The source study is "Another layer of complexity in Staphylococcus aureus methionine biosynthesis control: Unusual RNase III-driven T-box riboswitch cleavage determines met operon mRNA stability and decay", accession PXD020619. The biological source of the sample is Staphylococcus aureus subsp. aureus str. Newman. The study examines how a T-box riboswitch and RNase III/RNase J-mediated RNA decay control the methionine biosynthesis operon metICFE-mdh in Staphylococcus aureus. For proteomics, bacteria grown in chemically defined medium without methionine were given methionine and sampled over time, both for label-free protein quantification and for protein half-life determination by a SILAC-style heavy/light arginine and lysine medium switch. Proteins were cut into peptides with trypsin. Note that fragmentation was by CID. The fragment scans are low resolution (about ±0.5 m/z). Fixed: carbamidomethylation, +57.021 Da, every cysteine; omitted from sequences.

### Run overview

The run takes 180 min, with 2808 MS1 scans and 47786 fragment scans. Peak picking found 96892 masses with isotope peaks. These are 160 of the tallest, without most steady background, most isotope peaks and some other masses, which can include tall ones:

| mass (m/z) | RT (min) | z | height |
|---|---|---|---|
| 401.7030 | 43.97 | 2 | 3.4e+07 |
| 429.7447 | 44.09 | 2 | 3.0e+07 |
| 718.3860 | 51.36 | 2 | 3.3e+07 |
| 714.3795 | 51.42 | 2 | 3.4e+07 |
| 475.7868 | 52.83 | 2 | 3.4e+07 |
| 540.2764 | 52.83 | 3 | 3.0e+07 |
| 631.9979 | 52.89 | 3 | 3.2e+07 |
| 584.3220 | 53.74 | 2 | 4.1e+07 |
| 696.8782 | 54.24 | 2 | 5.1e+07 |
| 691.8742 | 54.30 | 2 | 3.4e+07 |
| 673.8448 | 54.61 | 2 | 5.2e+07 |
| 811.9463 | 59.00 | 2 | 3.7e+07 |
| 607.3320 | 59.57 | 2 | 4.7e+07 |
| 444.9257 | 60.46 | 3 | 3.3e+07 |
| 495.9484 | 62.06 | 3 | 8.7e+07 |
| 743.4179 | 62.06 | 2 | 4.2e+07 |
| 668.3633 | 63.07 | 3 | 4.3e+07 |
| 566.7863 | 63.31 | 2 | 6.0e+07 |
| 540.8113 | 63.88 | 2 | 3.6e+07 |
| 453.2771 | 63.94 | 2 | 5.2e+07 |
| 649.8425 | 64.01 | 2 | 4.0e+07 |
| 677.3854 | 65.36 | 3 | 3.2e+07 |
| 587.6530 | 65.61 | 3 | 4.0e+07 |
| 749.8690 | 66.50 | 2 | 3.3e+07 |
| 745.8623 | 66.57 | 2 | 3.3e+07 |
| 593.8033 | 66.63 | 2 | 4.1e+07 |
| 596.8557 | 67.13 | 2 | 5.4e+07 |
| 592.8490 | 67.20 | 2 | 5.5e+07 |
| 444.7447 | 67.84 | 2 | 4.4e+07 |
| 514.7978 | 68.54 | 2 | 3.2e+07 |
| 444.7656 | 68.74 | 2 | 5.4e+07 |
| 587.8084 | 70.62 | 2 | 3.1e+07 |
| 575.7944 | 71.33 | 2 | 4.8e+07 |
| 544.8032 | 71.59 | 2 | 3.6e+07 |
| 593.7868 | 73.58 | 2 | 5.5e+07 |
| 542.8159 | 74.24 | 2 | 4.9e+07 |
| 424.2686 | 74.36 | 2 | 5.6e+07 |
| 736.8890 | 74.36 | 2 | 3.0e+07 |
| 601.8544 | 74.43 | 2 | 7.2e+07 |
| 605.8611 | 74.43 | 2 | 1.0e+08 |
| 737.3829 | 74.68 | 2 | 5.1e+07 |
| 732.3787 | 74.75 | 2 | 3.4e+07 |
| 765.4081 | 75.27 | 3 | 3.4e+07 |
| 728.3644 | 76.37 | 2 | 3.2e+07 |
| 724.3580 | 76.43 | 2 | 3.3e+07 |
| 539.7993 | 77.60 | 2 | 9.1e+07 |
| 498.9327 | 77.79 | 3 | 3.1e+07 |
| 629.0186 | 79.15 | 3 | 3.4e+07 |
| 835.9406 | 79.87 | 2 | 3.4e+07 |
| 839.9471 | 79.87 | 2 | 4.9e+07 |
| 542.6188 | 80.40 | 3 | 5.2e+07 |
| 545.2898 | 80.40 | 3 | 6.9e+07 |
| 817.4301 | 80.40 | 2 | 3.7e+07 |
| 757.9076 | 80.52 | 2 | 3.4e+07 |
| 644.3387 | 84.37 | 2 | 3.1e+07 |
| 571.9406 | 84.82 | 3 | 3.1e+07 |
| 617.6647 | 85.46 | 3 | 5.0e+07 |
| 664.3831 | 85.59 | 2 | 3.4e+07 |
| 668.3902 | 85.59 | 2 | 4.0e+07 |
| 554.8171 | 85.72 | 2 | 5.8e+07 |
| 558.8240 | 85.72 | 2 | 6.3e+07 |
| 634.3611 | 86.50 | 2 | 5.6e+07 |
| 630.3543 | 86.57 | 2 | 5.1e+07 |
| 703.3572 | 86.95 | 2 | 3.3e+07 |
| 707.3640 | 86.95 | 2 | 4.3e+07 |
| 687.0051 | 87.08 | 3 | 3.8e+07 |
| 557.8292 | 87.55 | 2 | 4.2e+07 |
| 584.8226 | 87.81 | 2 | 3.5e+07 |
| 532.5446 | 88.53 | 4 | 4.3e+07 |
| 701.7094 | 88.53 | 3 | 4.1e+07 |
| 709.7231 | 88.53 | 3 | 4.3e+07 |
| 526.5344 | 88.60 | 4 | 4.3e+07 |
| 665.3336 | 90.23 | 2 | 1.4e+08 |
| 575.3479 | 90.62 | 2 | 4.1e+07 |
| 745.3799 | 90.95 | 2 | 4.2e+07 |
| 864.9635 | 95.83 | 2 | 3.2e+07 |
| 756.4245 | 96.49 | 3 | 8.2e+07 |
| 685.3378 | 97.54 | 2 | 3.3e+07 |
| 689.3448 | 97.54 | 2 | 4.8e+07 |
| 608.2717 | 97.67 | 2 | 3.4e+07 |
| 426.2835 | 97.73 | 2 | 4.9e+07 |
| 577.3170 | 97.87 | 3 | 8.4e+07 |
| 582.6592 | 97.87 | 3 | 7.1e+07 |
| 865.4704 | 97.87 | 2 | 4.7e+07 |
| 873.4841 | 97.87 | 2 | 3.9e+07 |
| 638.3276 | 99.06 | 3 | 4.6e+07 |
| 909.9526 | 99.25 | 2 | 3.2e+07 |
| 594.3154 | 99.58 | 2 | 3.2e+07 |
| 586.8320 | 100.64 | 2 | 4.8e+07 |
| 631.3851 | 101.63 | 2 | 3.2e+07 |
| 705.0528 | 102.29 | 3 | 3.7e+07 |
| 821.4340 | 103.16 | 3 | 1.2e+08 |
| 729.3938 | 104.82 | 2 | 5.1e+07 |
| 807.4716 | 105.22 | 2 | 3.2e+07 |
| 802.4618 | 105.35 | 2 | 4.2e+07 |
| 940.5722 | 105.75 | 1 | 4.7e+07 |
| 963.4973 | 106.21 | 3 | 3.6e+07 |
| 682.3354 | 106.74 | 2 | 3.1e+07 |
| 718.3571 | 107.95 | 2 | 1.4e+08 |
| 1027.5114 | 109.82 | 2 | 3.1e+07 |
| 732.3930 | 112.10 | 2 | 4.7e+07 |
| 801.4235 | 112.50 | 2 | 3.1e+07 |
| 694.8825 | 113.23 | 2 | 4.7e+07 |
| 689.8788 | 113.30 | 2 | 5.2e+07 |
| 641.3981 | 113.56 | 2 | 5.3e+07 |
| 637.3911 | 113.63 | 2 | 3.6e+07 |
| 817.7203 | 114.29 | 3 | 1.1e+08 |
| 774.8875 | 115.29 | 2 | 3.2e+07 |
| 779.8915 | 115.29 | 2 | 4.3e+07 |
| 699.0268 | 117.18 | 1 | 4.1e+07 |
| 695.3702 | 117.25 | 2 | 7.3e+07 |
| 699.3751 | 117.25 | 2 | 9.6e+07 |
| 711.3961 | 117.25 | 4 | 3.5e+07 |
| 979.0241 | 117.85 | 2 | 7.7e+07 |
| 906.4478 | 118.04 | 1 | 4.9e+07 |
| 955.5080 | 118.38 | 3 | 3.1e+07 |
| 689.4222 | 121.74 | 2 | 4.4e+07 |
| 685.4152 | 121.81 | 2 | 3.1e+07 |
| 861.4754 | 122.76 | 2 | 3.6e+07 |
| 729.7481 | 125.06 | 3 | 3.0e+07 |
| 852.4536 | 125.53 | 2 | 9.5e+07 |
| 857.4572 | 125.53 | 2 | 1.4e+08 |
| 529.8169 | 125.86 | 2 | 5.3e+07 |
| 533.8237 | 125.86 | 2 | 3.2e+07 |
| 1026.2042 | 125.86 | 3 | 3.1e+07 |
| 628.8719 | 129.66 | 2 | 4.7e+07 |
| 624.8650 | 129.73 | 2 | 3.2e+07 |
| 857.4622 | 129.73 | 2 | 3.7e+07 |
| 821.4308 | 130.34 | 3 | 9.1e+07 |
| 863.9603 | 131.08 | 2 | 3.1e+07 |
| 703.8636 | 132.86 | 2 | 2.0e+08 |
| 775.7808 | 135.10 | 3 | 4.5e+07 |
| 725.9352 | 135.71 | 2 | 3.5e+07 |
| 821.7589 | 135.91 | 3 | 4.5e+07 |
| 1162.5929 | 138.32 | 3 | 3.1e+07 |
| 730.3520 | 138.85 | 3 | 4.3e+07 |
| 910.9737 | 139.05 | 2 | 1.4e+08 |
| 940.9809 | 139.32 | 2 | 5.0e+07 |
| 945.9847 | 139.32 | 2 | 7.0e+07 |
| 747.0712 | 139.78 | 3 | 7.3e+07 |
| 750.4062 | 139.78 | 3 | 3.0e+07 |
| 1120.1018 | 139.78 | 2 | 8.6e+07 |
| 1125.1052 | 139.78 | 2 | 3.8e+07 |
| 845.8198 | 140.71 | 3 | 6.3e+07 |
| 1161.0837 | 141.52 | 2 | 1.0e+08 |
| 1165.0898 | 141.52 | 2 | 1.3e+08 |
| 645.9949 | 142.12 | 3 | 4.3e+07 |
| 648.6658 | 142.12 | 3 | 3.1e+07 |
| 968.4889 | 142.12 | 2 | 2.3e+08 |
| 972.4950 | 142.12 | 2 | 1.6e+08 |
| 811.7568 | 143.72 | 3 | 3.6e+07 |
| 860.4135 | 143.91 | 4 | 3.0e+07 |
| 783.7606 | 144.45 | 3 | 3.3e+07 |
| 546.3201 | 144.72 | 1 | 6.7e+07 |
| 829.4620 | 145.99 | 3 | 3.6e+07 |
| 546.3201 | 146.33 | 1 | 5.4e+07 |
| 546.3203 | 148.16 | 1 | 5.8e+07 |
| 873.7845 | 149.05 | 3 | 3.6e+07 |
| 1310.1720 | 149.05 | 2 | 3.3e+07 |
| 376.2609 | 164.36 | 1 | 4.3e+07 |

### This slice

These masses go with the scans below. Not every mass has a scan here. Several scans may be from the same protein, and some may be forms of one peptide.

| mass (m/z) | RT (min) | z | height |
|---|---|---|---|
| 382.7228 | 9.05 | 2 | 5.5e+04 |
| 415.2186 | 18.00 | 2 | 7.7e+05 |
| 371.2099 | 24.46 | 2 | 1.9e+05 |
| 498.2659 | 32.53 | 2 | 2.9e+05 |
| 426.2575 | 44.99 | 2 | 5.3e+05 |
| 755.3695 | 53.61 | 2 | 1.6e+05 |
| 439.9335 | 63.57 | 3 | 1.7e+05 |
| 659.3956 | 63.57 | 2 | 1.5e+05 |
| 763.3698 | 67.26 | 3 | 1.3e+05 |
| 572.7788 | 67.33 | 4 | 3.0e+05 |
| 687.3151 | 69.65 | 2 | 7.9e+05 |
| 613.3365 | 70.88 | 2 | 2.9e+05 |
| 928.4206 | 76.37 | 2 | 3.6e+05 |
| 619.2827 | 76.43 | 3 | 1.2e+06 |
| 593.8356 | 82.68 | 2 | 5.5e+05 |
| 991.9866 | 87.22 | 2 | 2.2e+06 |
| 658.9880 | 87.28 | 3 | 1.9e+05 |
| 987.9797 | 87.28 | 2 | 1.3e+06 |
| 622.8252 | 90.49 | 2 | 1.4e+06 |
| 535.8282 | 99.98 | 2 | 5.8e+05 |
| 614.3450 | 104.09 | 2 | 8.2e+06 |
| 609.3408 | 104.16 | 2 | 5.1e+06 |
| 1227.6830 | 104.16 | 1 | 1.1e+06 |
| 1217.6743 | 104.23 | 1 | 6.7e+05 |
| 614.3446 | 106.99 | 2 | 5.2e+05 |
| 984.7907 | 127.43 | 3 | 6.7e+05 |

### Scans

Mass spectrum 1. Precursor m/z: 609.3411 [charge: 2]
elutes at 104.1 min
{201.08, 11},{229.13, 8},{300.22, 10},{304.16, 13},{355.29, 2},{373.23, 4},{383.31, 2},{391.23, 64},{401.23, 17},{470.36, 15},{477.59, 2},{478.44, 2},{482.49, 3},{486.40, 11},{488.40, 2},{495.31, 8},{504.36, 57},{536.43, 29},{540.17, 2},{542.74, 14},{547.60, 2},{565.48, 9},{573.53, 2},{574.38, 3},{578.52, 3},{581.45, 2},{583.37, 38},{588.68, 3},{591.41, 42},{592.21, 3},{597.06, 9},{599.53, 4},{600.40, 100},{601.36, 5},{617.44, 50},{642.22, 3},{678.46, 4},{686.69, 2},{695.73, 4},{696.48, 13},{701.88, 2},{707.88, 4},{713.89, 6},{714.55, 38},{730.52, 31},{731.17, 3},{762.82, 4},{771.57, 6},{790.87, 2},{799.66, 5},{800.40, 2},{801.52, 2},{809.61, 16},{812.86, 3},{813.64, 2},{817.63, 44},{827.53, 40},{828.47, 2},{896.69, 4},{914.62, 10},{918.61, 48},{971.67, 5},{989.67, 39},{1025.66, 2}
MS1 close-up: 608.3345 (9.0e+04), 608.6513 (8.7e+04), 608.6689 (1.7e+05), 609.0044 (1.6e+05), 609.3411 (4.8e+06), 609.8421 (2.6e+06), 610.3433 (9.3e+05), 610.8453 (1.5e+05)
Proposed sequence: DLATSLIISER
Confidence: secure
Protein: Large ribosomal subunit protein bL17 (rplQ, A6QJ65)
Fragment annotation: y2 at 304.16, y3 at 391.23, y4 at 504.36, y5 at 617.44, y6 at 730.52, y7 at 817.63, y8 at 918.61, y9 at 989.67, b2 at 229.13, b3 at 300.22, b4 at 401.23, b5 at 488.40, b7 at 714.55, b8 at 827.53, b9 at 914.62, y9-H2O at 971.67, b4-H2O at 383.31, b5-H2O at 470.36, b6-H2O at 583.37, b7-H2O at 696.48, b8-H2O at 809.61, b9-H2O at 896.69, b10-H2O at 1025.66, a2 at 201.08, y4-H2O or y9-H2O++ at 486.40, parent-H2O++ at 600.40, b8 isotope at 828.47

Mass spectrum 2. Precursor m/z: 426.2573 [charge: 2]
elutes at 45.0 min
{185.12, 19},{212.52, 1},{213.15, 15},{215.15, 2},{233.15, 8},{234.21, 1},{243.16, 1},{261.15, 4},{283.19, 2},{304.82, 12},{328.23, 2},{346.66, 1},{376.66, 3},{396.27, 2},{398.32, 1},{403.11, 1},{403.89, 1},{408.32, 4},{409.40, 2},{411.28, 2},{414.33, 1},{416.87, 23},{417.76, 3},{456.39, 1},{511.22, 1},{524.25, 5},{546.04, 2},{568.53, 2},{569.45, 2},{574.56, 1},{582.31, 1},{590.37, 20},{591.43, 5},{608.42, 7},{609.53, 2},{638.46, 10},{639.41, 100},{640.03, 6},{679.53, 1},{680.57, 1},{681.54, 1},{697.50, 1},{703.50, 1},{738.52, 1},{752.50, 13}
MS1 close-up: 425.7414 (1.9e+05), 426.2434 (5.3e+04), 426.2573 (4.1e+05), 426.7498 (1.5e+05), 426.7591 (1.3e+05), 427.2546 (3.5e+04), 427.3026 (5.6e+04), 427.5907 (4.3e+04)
Proposed sequence: VLDQLGAK(+8.01)
Confidence: secure
Protein: Enoyl-[acyl-carrier-protein] reductase [NADPH] (NWMN_0881, A0A0H3K7V7)
Fragment annotation: y3 at 283.19, y5 at 524.25, y6 at 639.41, y7 at 752.50, y7++ at 376.66, b2 at 213.15, b3 at 328.23, b5 at 569.45, b6-H2O at 608.42, a2 at 185.12, b6-H2O isotope at 609.53

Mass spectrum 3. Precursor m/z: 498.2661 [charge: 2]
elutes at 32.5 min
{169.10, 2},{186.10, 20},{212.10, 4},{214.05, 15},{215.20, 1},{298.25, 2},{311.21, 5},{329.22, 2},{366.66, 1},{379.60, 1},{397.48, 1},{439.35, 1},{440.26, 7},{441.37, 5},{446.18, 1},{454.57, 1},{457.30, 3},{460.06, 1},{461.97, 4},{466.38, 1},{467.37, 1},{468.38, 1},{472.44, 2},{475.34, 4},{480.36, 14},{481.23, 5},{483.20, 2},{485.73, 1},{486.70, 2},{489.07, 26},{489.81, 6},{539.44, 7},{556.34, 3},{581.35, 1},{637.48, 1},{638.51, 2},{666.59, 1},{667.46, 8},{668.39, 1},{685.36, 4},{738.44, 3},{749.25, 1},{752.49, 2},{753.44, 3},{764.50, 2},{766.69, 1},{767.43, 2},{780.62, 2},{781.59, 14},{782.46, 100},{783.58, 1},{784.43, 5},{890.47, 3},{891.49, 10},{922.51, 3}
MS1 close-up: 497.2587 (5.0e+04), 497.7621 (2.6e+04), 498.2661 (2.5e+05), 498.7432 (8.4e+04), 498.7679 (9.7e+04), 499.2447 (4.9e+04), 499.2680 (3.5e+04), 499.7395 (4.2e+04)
Proposed sequence: NVDQVEVGK(+8.01)
Confidence: secure
Protein: Enoyl-[acyl-carrier-protein] reductase [NADPH] (NWMN_0881, A0A0H3K7V7)
Fragment annotation: y2 at 212.10, y6 at 667.46, y7 at 782.46, b2 at 214.05, b4 at 457.30, b5 at 556.34, b6 at 685.36, b7 at 784.43, a2 at 186.10, parent-H2O++ at 489.07, y7 isotope at 783.58

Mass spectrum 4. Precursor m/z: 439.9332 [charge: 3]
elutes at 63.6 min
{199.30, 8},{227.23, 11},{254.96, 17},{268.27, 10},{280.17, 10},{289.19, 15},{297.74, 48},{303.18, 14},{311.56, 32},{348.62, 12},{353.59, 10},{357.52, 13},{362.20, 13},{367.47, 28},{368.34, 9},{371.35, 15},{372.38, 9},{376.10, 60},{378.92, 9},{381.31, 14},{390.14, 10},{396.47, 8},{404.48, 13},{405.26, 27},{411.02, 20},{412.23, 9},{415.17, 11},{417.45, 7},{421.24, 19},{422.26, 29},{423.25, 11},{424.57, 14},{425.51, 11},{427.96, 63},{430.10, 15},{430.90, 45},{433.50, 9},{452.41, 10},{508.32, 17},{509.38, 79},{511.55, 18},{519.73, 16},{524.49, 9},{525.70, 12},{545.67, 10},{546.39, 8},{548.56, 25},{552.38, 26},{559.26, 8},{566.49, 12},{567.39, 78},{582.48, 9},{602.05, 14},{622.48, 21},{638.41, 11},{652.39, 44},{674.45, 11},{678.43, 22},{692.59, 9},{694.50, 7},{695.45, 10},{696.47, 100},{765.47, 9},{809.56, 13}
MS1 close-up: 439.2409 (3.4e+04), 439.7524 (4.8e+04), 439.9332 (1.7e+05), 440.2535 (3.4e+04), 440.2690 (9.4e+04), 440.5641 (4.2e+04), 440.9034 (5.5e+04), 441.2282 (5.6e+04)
Proposed sequence: LR(+10.01)TQIEDALIK(+8.01)
Confidence: secure
Protein: Uncharacterized hydrolase SAV1398 (SAV1398, Q99U87)
Fragment annotation: y2 at 268.27, y4 at 452.41, y5 at 567.39, y6 at 696.47, y7 at 809.56, y7++ at 405.26, b2 at 280.17, b4 at 509.38, b5 at 622.48, b5++ at 311.56, b6++ at 376.10, b10++ at 582.48, y3 or b3 at 381.31

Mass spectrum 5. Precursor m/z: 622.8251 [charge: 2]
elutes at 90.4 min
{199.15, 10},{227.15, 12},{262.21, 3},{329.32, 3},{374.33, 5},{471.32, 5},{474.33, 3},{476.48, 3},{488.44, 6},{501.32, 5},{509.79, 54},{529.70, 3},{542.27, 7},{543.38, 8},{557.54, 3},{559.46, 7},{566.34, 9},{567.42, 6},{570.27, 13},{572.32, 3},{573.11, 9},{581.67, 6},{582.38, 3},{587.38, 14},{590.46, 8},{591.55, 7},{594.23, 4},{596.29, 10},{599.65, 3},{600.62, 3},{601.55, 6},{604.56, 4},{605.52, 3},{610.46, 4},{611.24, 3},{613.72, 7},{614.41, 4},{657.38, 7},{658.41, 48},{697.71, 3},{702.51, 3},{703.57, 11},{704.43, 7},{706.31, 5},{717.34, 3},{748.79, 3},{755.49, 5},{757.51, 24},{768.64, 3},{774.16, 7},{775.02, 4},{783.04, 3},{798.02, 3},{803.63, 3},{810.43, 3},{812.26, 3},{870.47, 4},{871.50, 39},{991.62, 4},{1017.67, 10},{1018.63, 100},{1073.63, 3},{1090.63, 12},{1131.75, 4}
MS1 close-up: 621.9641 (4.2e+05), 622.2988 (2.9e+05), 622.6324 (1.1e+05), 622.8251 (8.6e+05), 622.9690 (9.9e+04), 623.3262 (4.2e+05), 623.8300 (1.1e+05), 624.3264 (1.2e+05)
Proposed sequence: LLFNVDCEVK(+8.01)
Confidence: secure
Protein: a variant or close relative of Uncharacterized hydrolase SAV1398 (SAV1398, Q99U87)
Fragment annotation: y4 at 543.38, y5 at 658.41, y6 at 757.51, y7 at 871.50, y8 at 1018.63, y8++ at 509.79, y9 at 1131.75, y9++ at 566.34, b2 at 227.15, b3 at 374.33, b4 at 488.44, b5 at 587.38, b6 at 702.51, b8 at 991.62, b9 at 1090.63, b4-NH3 at 471.32, b9-NH3 at 1073.63, a2 at 199.15, a5 at 559.46

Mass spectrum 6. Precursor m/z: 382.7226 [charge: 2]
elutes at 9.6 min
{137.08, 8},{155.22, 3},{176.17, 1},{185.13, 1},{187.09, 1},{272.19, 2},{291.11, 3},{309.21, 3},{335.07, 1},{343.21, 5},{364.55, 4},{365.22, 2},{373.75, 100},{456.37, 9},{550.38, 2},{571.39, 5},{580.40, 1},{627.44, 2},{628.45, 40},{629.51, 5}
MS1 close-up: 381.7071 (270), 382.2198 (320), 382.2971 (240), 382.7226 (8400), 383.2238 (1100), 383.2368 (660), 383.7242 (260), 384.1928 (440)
Proposed sequence: K(+8.01)GDLASR(+10.01)
Confidence: secure
Protein: Large ribosomal subunit protein bL17 (rplQ, A6QJ65)
Fragment annotation: y1 at 185.13, y2 at 272.19, y3 at 343.21, y4 at 456.37, y5 at 571.39, y6 at 628.45, b3 at 309.21, b6 at 580.40, b2-H2O at 176.17, b3-H2O at 291.11, parent-H2O++ at 373.75, y6 isotope at 629.51

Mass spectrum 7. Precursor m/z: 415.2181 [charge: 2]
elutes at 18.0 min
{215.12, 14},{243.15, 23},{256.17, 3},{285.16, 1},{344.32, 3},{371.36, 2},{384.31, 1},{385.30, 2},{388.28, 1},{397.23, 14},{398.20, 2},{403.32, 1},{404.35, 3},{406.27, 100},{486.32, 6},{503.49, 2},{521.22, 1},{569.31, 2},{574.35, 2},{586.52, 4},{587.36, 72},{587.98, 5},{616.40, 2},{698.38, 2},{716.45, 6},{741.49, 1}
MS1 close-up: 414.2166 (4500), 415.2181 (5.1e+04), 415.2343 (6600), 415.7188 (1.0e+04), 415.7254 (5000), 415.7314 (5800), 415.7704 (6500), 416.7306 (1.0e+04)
Proposed sequence: IETTEAR(+10.01)
Confidence: secure
Protein: Large ribosomal subunit protein bL17 (rplQ, A6QJ65)
Fragment annotation: y2 at 256.17, y3 at 385.30, y4 at 486.32, y5 at 587.36, y6 at 716.45, b2 at 243.15, b3 at 344.32, b5 at 574.35, y5-H2O at 569.31, y6-H2O at 698.38, a2 at 215.12, parent-H2O++ at 406.27

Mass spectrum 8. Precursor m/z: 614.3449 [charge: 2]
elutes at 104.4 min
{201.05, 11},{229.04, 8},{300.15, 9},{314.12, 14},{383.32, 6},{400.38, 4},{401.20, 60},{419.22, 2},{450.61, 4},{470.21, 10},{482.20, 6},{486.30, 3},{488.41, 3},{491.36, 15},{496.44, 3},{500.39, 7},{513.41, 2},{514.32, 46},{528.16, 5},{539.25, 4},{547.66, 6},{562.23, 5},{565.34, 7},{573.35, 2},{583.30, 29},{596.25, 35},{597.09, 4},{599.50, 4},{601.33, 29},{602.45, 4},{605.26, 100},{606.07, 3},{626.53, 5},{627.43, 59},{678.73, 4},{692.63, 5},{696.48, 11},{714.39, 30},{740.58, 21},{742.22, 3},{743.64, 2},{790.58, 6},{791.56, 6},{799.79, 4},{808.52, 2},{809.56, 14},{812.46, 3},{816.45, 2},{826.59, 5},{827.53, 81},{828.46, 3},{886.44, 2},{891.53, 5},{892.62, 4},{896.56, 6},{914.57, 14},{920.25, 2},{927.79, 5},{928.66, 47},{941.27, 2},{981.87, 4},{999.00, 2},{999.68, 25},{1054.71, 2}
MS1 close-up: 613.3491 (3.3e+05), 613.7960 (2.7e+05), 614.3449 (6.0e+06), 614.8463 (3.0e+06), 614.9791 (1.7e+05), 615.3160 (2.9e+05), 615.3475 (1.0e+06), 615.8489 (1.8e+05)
Compared with scan 1, this peptide measures about 10.01 Da heavier. Shared peaks include that scan's b3, b5, b7 and b9. Moved by the same mass: scan 1's y2 to 314.12, y4 to 514.32, y5 to 627.43, y6 to 740.58, y7 to 827.53.
Proposed sequence: DLATSLIISER(+10.01)
Confidence: secure
Protein: Large ribosomal subunit protein bL17 (rplQ, A6QJ65)
Fragment annotation: y2 at 314.12, y4 at 514.32, y5 at 627.43, y6 at 740.58, y7 at 827.53, y8 at 928.66, y9 at 999.68, y9++ at 500.39, b3 at 300.15, b5 at 488.41, b6 at 601.33, b7 at 714.39, b9 at 914.57, y9-H2O++ at 491.36, b5-H2O at 470.21, b6-H2O at 583.30, b7-H2O at 696.48, b9-H2O at 896.56, a2 at 201.05, a6 at 573.35, y3 or b4 at 401.20, b8-H2O or y7-H2O at 809.56, parent-H2O++ at 605.26, b6 isotope at 602.45, y7 isotope at 828.46

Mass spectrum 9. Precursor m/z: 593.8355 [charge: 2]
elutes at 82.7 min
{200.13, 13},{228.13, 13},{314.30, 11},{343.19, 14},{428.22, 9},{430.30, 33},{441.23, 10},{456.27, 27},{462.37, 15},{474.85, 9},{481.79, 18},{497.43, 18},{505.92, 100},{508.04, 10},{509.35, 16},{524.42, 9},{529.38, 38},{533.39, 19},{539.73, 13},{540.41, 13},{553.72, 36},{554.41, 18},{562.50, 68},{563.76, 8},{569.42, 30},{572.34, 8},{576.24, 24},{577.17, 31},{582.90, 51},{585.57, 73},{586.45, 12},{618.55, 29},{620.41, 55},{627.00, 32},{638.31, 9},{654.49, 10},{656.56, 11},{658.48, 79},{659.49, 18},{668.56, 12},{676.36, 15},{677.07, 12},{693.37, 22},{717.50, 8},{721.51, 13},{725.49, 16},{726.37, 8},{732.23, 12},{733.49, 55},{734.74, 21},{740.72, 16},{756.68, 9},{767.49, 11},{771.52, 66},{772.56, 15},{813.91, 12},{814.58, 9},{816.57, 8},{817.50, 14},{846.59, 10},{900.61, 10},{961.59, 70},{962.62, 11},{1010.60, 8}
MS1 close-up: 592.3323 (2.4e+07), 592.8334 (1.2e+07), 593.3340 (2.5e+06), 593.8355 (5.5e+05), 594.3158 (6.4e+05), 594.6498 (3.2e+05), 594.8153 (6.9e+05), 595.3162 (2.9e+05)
Proposed sequence: no confident match

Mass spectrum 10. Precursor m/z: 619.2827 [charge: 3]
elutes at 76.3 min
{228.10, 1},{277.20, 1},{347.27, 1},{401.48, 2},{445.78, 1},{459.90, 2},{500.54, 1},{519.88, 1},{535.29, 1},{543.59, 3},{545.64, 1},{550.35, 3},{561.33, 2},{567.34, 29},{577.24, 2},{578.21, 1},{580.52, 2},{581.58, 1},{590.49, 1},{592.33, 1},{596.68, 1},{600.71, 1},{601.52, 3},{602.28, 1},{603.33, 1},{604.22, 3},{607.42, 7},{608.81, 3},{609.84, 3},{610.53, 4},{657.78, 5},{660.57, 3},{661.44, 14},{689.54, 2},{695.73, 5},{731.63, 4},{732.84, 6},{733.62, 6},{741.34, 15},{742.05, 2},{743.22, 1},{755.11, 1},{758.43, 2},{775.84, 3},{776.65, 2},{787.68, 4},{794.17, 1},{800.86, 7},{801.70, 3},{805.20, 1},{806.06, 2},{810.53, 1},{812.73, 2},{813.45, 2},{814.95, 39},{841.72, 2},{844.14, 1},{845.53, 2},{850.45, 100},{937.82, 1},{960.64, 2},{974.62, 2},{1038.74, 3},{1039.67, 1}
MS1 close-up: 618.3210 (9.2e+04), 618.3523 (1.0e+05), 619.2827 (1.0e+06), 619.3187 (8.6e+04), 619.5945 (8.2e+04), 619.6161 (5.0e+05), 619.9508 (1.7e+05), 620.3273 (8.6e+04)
Proposed sequence: GVAFCPHCDGPLFENK(+8.01)
Confidence: secure
Protein: Alkyl hydroperoxide reductase subunit F (ahpF, P66012)
Fragment annotation: y11++ at 661.44, y13++ at 814.95, y14++ at 850.45, y14+++ at 567.34, y12++ or a7 at 741.34

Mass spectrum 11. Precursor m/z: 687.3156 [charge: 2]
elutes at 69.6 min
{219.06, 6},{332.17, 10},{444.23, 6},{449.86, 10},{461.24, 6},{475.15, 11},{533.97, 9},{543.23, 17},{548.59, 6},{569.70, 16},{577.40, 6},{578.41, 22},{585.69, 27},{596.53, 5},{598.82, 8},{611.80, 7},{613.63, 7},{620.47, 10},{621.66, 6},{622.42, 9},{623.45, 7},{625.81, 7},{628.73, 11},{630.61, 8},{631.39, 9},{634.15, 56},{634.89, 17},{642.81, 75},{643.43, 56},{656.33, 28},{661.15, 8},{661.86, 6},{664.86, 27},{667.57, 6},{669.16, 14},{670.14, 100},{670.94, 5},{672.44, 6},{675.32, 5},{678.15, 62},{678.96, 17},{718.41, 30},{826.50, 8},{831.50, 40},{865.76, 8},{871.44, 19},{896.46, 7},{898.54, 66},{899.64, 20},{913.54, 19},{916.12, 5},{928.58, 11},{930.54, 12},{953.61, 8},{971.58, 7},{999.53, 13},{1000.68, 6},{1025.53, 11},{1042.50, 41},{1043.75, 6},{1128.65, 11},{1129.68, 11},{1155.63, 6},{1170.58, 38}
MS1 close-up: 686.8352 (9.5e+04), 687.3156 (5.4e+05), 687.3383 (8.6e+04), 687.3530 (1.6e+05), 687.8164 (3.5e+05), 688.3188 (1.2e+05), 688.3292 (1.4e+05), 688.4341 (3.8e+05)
Proposed sequence: AFIESHWGNQNA
Confidence: secure
Protein: Peptide methionine sulfoxide reductase MsrA 2 (msrA2, P65445)
Fragment annotation: y7 at 826.50, y8 at 913.54, y9 at 1042.50, y10 at 1155.63, y10++ at 578.41, b2 at 219.06, b4 at 461.24, b7 at 871.44, b8 at 928.58, b10 at 1170.58, y6-NH3 at 672.44, y8-NH3 at 896.46, b4-NH3 at 444.23, b9-NH3 at 1025.53, y3 or b3 at 332.17, b11++ or y11-H2O++ at 642.81, parent-H2O++ at 678.15

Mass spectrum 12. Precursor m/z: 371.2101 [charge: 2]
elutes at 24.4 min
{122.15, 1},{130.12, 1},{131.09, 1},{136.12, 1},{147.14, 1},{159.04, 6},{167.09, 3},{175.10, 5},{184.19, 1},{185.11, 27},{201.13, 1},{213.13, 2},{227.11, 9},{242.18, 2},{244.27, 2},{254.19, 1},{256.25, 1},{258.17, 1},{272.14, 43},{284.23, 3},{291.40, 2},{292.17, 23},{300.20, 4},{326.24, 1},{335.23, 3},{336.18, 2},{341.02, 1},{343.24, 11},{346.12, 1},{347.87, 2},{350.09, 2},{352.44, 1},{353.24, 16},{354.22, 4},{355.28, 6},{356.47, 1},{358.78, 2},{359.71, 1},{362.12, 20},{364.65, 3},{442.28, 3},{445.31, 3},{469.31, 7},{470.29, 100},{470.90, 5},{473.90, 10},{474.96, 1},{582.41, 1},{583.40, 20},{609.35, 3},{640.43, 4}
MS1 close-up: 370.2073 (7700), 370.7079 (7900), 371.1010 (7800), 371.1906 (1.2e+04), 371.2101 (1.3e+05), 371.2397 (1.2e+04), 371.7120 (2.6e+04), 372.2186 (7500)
Proposed sequence: TGIVADR(+10.01)
Confidence: secure
Protein: Alkyl hydroperoxide reductase subunit F (ahpF, P66012)
Fragment annotation: y1 at 185.11, y2 at 300.20, y4 at 470.29, y5 at 583.40, y5++ at 292.17, y6 at 640.43, b2 at 159.04, b3 at 272.14, b5 at 442.28, y1-H2O at 167.09, a4 at 343.24, y4-H2O++ or y4-NH3++ at 227.11, b4-H2O or y3-H2O at 353.24, parent-H2O++ at 362.12

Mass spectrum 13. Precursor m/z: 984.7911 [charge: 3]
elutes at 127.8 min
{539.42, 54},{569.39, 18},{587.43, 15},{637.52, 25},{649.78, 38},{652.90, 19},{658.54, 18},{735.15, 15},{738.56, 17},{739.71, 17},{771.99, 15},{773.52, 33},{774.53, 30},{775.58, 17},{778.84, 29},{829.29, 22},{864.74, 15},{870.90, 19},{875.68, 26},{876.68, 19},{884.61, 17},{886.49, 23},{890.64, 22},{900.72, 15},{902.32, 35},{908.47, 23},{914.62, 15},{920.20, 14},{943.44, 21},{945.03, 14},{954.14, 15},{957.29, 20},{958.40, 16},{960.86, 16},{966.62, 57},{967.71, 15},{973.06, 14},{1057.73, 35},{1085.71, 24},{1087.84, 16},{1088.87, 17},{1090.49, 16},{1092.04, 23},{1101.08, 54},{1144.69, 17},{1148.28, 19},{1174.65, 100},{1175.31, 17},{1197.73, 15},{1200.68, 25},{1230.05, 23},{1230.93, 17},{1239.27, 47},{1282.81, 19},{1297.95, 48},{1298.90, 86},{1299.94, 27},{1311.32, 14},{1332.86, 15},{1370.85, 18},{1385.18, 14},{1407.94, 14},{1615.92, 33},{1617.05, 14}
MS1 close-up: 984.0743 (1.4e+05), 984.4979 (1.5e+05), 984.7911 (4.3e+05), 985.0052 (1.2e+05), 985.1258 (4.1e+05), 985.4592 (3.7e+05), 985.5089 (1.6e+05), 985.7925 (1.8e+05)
Proposed sequence: ETTGSEFSSNLAAHIDQYDIDAMTGIR(+10.01)
Confidence: secure
Protein: Alkyl hydroperoxide reductase subunit F (ahpF, P66012)
Fragment annotation: y5 at 587.43, y6 at 658.54, y8 at 886.49, y14++ at 829.29, y16++ at 900.72, y17++ at 957.29, y19++ at 1057.73, y20++ at 1101.08, y21++ at 1174.65, y22++ at 1239.27, y23++ at 1282.81, y24++ at 1311.32, b20++ at 1090.49, b21++ at 1148.28, y5-H2O at 569.39, y7 or b15++ at 773.52, y25+++ or b9-H2O at 908.47

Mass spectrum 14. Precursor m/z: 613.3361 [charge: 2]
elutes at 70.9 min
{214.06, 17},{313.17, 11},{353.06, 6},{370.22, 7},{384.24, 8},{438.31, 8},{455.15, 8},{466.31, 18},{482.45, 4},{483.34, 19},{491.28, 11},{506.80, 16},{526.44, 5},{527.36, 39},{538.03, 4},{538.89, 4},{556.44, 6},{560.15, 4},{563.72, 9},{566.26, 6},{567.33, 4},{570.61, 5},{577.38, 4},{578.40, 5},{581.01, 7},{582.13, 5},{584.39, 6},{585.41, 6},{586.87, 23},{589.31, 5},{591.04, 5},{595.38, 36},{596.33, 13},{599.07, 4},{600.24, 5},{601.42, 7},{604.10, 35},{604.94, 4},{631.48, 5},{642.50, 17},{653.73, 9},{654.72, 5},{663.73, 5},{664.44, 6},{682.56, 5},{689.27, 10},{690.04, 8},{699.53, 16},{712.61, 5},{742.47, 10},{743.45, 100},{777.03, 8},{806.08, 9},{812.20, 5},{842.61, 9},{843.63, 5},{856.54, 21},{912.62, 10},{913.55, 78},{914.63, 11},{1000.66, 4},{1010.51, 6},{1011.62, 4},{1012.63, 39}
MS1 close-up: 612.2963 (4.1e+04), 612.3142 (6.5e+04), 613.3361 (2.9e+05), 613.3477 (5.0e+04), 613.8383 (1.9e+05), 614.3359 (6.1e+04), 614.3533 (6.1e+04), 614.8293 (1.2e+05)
Proposed sequence: VNVGITDPGFAK(+8.01)
Confidence: secure
Protein: Ribosomal protein L7Ae (rpl7AE, A0A0H3KCF6)
Fragment annotation: y5 at 527.36, y6 at 642.50, y7 at 743.45, y8 at 856.54, y9 at 913.55, y10 at 1012.63, y10++ at 506.80, b2 at 214.06, b3 at 313.17, b4 at 370.22, b5 at 483.34, b6 at 584.39, b7 at 699.53, b10 at 1000.66, b5-NH3 at 466.31, a6 at 556.44, parent-H2O++ at 604.10, y9 isotope at 914.63

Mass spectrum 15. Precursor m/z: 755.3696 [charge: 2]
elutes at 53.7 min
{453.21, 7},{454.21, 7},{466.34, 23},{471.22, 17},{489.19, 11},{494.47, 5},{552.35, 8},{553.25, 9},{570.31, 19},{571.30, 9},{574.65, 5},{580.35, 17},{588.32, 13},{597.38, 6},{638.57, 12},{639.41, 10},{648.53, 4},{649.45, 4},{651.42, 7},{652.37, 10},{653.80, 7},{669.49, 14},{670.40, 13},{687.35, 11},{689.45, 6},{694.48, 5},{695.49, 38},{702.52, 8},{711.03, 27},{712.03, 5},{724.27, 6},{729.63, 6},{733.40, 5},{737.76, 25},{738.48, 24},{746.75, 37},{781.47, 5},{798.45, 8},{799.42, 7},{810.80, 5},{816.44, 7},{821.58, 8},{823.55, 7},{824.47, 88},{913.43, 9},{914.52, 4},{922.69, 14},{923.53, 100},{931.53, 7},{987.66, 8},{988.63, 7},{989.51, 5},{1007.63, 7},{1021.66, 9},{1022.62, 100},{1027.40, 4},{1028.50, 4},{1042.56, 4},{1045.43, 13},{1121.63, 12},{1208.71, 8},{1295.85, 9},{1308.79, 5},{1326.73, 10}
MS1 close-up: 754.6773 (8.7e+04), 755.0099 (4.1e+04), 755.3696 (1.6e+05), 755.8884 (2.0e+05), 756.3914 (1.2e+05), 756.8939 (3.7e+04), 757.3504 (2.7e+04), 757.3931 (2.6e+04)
Compared with scan 11, this peptide measures about 136.11 Da heavier. The peaks in common include scan 11's y8 and y9. Shifted by that mass: scan 11's b4 to 597.38 (b5 here), b7 to 1007.63 (b8 here).
Proposed sequence: K(+8.01)AFIESHWGNQNA
Confidence: probable
Protein: Peptide methionine sulfoxide reductase MsrA 2 (msrA2, P65445)
Fragment annotation: y6 at 689.45, y8 at 913.43, y9 at 1042.56, y12++ at 687.35, b5 at 597.38, b7 at 821.58, b8 at 1007.63, b12++ at 711.03, b5-NH3 at 580.35, parent-H2O++ at 746.75, y8 isotope at 914.52

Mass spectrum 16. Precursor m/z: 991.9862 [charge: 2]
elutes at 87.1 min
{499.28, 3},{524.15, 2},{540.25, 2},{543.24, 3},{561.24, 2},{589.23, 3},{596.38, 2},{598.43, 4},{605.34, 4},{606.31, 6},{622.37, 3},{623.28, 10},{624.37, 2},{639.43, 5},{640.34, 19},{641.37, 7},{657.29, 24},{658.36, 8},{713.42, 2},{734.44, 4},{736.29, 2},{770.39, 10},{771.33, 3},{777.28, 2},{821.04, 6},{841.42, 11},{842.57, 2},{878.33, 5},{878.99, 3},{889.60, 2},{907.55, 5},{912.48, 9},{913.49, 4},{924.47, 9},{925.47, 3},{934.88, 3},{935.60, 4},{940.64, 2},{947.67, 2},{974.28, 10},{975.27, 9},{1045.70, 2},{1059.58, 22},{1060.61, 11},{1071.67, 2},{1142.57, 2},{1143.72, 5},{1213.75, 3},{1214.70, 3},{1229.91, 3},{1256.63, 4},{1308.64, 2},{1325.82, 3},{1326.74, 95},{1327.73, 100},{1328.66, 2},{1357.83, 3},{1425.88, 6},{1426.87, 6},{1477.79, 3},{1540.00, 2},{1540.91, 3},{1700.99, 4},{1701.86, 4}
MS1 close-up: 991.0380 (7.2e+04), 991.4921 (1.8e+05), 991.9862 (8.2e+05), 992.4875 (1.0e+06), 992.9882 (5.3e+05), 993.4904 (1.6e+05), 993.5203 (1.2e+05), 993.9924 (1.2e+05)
Proposed sequence: NNNTNVPGIFAAGDVTDQK(+8.01)
Confidence: secure
Protein: Alkyl hydroperoxide reductase subunit F (ahpF, P66012)
Fragment annotation: y4 at 499.28, y5 at 598.43, y6 at 713.42, y7 at 770.39, y8 at 841.42, y9 at 912.48, y10 at 1059.58, y13 at 1326.74, y14 at 1425.88, y16++ at 821.04, b6 at 657.29, b9 at 924.47, b10 at 1071.67, b11 at 1142.57, b12 at 1213.75, y13-H2O at 1308.64, b5-H2O at 540.25, b6-H2O at 639.43, b6-NH3 at 640.34, b7-H2O at 736.29, b9-NH3 at 907.55, b6-NH3 isotope at 641.37, b6 isotope at 658.36, y7 isotope at 771.33, y8 isotope at 842.57, y9 isotope at 913.49, b9 isotope at 925.47, y10 isotope at 1060.61, b12 isotope at 1214.70, y14 isotope at 1426.87

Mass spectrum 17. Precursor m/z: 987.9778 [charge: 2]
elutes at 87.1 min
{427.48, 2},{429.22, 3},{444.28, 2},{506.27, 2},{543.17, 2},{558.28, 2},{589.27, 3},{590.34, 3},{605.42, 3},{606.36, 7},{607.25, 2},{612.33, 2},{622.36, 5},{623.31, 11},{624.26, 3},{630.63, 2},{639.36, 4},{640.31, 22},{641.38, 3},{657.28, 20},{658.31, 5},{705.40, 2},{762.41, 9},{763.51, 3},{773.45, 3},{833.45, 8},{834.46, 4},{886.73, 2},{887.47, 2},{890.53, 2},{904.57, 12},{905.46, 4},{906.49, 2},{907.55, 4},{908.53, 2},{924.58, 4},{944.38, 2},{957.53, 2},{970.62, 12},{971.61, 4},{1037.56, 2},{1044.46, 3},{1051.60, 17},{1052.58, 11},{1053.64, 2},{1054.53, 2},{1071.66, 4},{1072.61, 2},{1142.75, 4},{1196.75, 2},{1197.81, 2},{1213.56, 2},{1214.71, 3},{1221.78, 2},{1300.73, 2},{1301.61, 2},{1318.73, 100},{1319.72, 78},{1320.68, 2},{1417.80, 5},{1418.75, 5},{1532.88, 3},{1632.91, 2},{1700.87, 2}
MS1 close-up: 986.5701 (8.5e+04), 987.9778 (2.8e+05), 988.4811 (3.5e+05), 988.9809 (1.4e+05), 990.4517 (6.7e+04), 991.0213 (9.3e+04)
Compared with scan 16, the neutral mass is about 8.02 Da lighter. The peaks in common include that scan's b6, b9, b10, b11 and b12. Shifted by that mass: that scan's y5 to 590.34, y6 to 705.40, y7 to 762.41, y8 to 833.45, y9 to 904.57.
Proposed sequence: NNNTNVPGIFAAGDVTDQK
Confidence: secure
Protein: Alkyl hydroperoxide reductase subunit F (ahpF, P66012)
Fragment annotation: y5 at 590.34, y6 at 705.40, y7 at 762.41, y8 at 833.45, y9 at 904.57, y10 at 1051.60, y13 at 1318.73, y14 at 1417.80, b4 at 444.28, b5 at 558.28, b6 at 657.28, b9 at 924.58, b10 at 1071.66, b11 at 1142.75, b12 at 1213.56, b17 at 1700.87, y9-NH3 at 887.47, y13-H2O at 1300.73, b6-H2O at 639.36, b6-NH3 at 640.31, b9-NH3 at 907.55, b10-NH3 at 1054.53, b12-NH3 at 1196.75, b6-NH3 isotope at 641.38, b6 isotope at 658.31, y7 isotope at 763.51, y8 isotope at 834.46, y9 isotope at 905.46, b9-NH3 isotope at 908.53, y10 isotope at 1052.58, b10 isotope at 1072.61, b12-NH3 isotope at 1197.81, y13-H2O isotope at 1301.61, y13 isotope at 1319.72, y14 isotope at 1418.75

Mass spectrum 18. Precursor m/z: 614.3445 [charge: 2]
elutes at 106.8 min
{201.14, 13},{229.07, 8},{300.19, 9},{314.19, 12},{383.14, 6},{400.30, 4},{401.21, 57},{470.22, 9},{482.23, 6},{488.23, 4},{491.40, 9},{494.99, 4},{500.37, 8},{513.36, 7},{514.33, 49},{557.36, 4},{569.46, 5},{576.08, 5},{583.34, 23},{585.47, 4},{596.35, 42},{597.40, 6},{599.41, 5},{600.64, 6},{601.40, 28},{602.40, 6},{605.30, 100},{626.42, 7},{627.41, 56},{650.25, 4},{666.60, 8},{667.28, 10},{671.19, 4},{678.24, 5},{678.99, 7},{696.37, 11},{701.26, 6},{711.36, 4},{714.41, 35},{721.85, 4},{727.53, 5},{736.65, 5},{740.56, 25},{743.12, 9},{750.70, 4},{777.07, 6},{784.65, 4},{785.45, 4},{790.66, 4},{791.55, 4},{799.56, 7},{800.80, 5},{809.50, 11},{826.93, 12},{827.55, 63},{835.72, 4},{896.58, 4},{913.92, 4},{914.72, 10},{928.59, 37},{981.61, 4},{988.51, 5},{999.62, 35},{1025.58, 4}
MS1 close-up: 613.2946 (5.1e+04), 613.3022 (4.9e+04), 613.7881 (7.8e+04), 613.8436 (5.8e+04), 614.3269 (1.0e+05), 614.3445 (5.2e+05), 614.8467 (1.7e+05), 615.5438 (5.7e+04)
Same precursor as scan 8, but 2 min later. The peaks in common include scan 8's y2, y4, y5, y6, y7, y8, y9 and y9++.
Proposed sequence: DLATSLIISER(+10.01)
Confidence: secure
Protein: Large ribosomal subunit protein bL17 (rplQ, A6QJ65)
Fragment annotation: y2 at 314.19, y4 at 514.33, y5 at 627.41, y6 at 740.56, y7 at 827.55, y8 at 928.59, y9 at 999.62, y9++ at 500.37, b2 at 229.07, b3 at 300.19, b5 at 488.23, b6 at 601.40, b7 at 714.41, b9 at 914.72, y9-H2O at 981.61, y9-H2O++ at 491.40, b5-H2O at 470.22, b6-H2O at 583.34, b7-H2O at 696.37, b9-H2O at 896.58, b10-H2O at 1025.58, a2 at 201.14, a8 at 799.56, y3 or b4 at 401.21, b8-H2O or y7-H2O at 809.50, parent-H2O++ at 605.30, b6 isotope at 602.40

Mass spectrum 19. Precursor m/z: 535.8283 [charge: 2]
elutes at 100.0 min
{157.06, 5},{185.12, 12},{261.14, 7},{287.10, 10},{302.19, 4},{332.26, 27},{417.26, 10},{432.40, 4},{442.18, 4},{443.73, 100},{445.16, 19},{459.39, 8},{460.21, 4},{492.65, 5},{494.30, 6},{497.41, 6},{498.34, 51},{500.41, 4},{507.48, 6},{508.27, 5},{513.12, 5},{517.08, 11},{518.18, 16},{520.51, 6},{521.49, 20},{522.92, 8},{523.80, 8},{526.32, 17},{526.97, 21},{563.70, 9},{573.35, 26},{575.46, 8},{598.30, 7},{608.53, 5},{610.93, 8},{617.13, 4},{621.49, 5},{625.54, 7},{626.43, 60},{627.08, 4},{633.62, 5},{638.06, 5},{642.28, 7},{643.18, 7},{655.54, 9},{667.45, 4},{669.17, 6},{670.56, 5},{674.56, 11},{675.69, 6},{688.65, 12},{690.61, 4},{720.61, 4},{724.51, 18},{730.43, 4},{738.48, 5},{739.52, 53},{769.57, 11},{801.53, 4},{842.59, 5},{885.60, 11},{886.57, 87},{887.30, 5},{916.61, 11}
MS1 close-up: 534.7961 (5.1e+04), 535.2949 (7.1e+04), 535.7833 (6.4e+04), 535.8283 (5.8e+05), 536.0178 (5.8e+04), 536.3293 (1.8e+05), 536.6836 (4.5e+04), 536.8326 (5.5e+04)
Proposed sequence: ALFLQPVFK(+8.01)
Confidence: secure
Protein: Mannose-6-phosphate isomerase (NWMN_2541, A0A0H3KFC5)
Fragment annotation: y2 at 302.19, y4 at 498.34, y5 at 626.43, y6 at 739.52, y7 at 886.57, y7++ at 443.73, y8++ at 500.41, b2 at 185.12, b3 at 332.26, b5 at 573.35, b6 at 670.56, b7 at 769.57, b8 at 916.61, parent-H2O++ at 526.97

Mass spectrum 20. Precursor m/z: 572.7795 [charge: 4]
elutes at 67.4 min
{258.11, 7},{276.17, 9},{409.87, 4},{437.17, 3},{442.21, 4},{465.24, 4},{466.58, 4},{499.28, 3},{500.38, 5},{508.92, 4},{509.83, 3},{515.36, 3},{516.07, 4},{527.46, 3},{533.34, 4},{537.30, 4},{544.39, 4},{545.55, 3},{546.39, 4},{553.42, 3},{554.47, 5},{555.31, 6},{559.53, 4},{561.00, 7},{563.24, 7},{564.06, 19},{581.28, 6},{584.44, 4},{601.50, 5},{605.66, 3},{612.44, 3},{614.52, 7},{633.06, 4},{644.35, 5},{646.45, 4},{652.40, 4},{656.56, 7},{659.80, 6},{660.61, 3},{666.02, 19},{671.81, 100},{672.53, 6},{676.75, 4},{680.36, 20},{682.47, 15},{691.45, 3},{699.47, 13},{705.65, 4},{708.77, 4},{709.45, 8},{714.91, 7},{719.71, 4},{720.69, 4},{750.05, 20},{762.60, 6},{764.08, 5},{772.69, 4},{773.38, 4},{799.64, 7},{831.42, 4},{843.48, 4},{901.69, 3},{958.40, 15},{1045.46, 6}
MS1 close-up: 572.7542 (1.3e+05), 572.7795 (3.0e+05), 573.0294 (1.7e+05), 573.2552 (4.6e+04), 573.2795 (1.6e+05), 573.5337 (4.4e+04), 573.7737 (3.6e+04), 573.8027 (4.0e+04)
Proposed sequence: NEDKGFVTGLHTSHLNFDEK
Confidence: secure
Protein: Uncharacterized hydrolase SAV1398 (SAV1398, Q99U87)
Fragment annotation: y2 at 276.17, y5 at 652.40, y12++ at 699.47, y13++ at 750.05, y18+++ at 682.47, b5 at 544.39, b6 at 691.45, b18+++ at 671.81, b18-H2O+++ or b18-NH3+++ at 666.02

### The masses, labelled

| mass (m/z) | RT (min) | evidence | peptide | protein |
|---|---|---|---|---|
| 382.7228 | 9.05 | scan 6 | K(+8.01)GDLASR(+10.01) | rplQ |
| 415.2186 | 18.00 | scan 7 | IETTEAR(+10.01) | rplQ |
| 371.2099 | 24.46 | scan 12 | TGIVADR(+10.01) | ahpF |
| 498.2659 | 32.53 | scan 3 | NVDQVEVGK(+8.01) | Enoyl-[acyl-carrier-protein] reductase [NADPH] (A0A0H3K7V7) |
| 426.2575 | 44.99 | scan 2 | VLDQLGAK(+8.01) | Enoyl-[acyl-carrier-protein] reductase [NADPH] (A0A0H3K7V7) |
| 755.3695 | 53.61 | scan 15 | K(+8.01)AFIESHWGNQNA | msrA2 |
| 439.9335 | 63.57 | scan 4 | LR(+10.01)TQIEDALIK(+8.01) | SAV1398 |
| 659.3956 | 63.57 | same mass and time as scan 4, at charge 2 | LR(+10.01)TQIEDALIK(+8.01) | SAV1398 |
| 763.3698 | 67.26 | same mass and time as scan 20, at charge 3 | NEDKGFVTGLHTSHLNFDEK | SAV1398 |
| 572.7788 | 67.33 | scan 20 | NEDKGFVTGLHTSHLNFDEK | SAV1398 |
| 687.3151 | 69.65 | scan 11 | AFIESHWGNQNA | msrA2 |
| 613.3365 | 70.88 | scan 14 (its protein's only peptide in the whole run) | VNVGITDPGFAK(+8.01) | rpl7AE (rests on one peptide) |
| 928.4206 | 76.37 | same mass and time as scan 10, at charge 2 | GVAFCPHCDGPLFENK(+8.01) | ahpF |
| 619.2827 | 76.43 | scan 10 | GVAFCPHCDGPLFENK(+8.01) | ahpF |
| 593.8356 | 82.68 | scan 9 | unknown | - |
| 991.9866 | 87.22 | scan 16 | NNNTNVPGIFAAGDVTDQK(+8.01) | ahpF |
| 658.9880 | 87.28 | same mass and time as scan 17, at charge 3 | NNNTNVPGIFAAGDVTDQK | ahpF |
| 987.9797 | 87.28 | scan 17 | NNNTNVPGIFAAGDVTDQK | ahpF |
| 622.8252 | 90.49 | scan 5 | LLFNVDCEVK(+8.01) | a variant or close relative of SAV1398 |
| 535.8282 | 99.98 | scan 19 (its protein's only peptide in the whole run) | ALFLQPVFK(+8.01) | Mannose-6-phosphate isomerase (A0A0H3KFC5) (rests on one peptide) |
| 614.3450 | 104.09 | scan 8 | DLATSLIISER(+10.01) | rplQ |
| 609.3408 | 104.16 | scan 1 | DLATSLIISER | rplQ |
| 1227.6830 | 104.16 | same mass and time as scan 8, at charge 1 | DLATSLIISER(+10.01) | rplQ |
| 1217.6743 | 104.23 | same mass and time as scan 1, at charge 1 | DLATSLIISER | rplQ |
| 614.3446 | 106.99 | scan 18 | DLATSLIISER(+10.01) | rplQ |
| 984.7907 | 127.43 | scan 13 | ETTGSEFSSNLAAHIDQYDIDAMTGIR(+10.01) | ahpF |

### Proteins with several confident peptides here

- Scans 1, 6, 7, 8 and 18: 3 peptides of Large ribosomal subunit protein bL17 (rplQ, A6QJ65). These scans cover residues 19-36 and 53-59 of its 122 residues.
- Scans 2 and 3: 2 peptides of Enoyl-[acyl-carrier-protein] reductase [NADPH] (NWMN_0881, A0A0H3K7V7). These scans cover residues 27-34 and 220-228 of its 256 residues.
- Scans 4, 5 and 20: 3 peptides of Uncharacterized hydrolase SAV1398 (SAV1398, Q99U87) or of its close relatives.
- Scans 10, 12, 13, 16 and 17: 4 peptides of Alkyl hydroperoxide reductase subunit F (ahpF, P66012). These scans cover residues 231-237, 256-282, 331-346 and 464-482 of its 507 residues.
- Scans 11 and 15: 2 peptides of Peptide methionine sulfoxide reductase MsrA 2 (msrA2, P65445). These scans cover residues 165-177 of its 177 residues.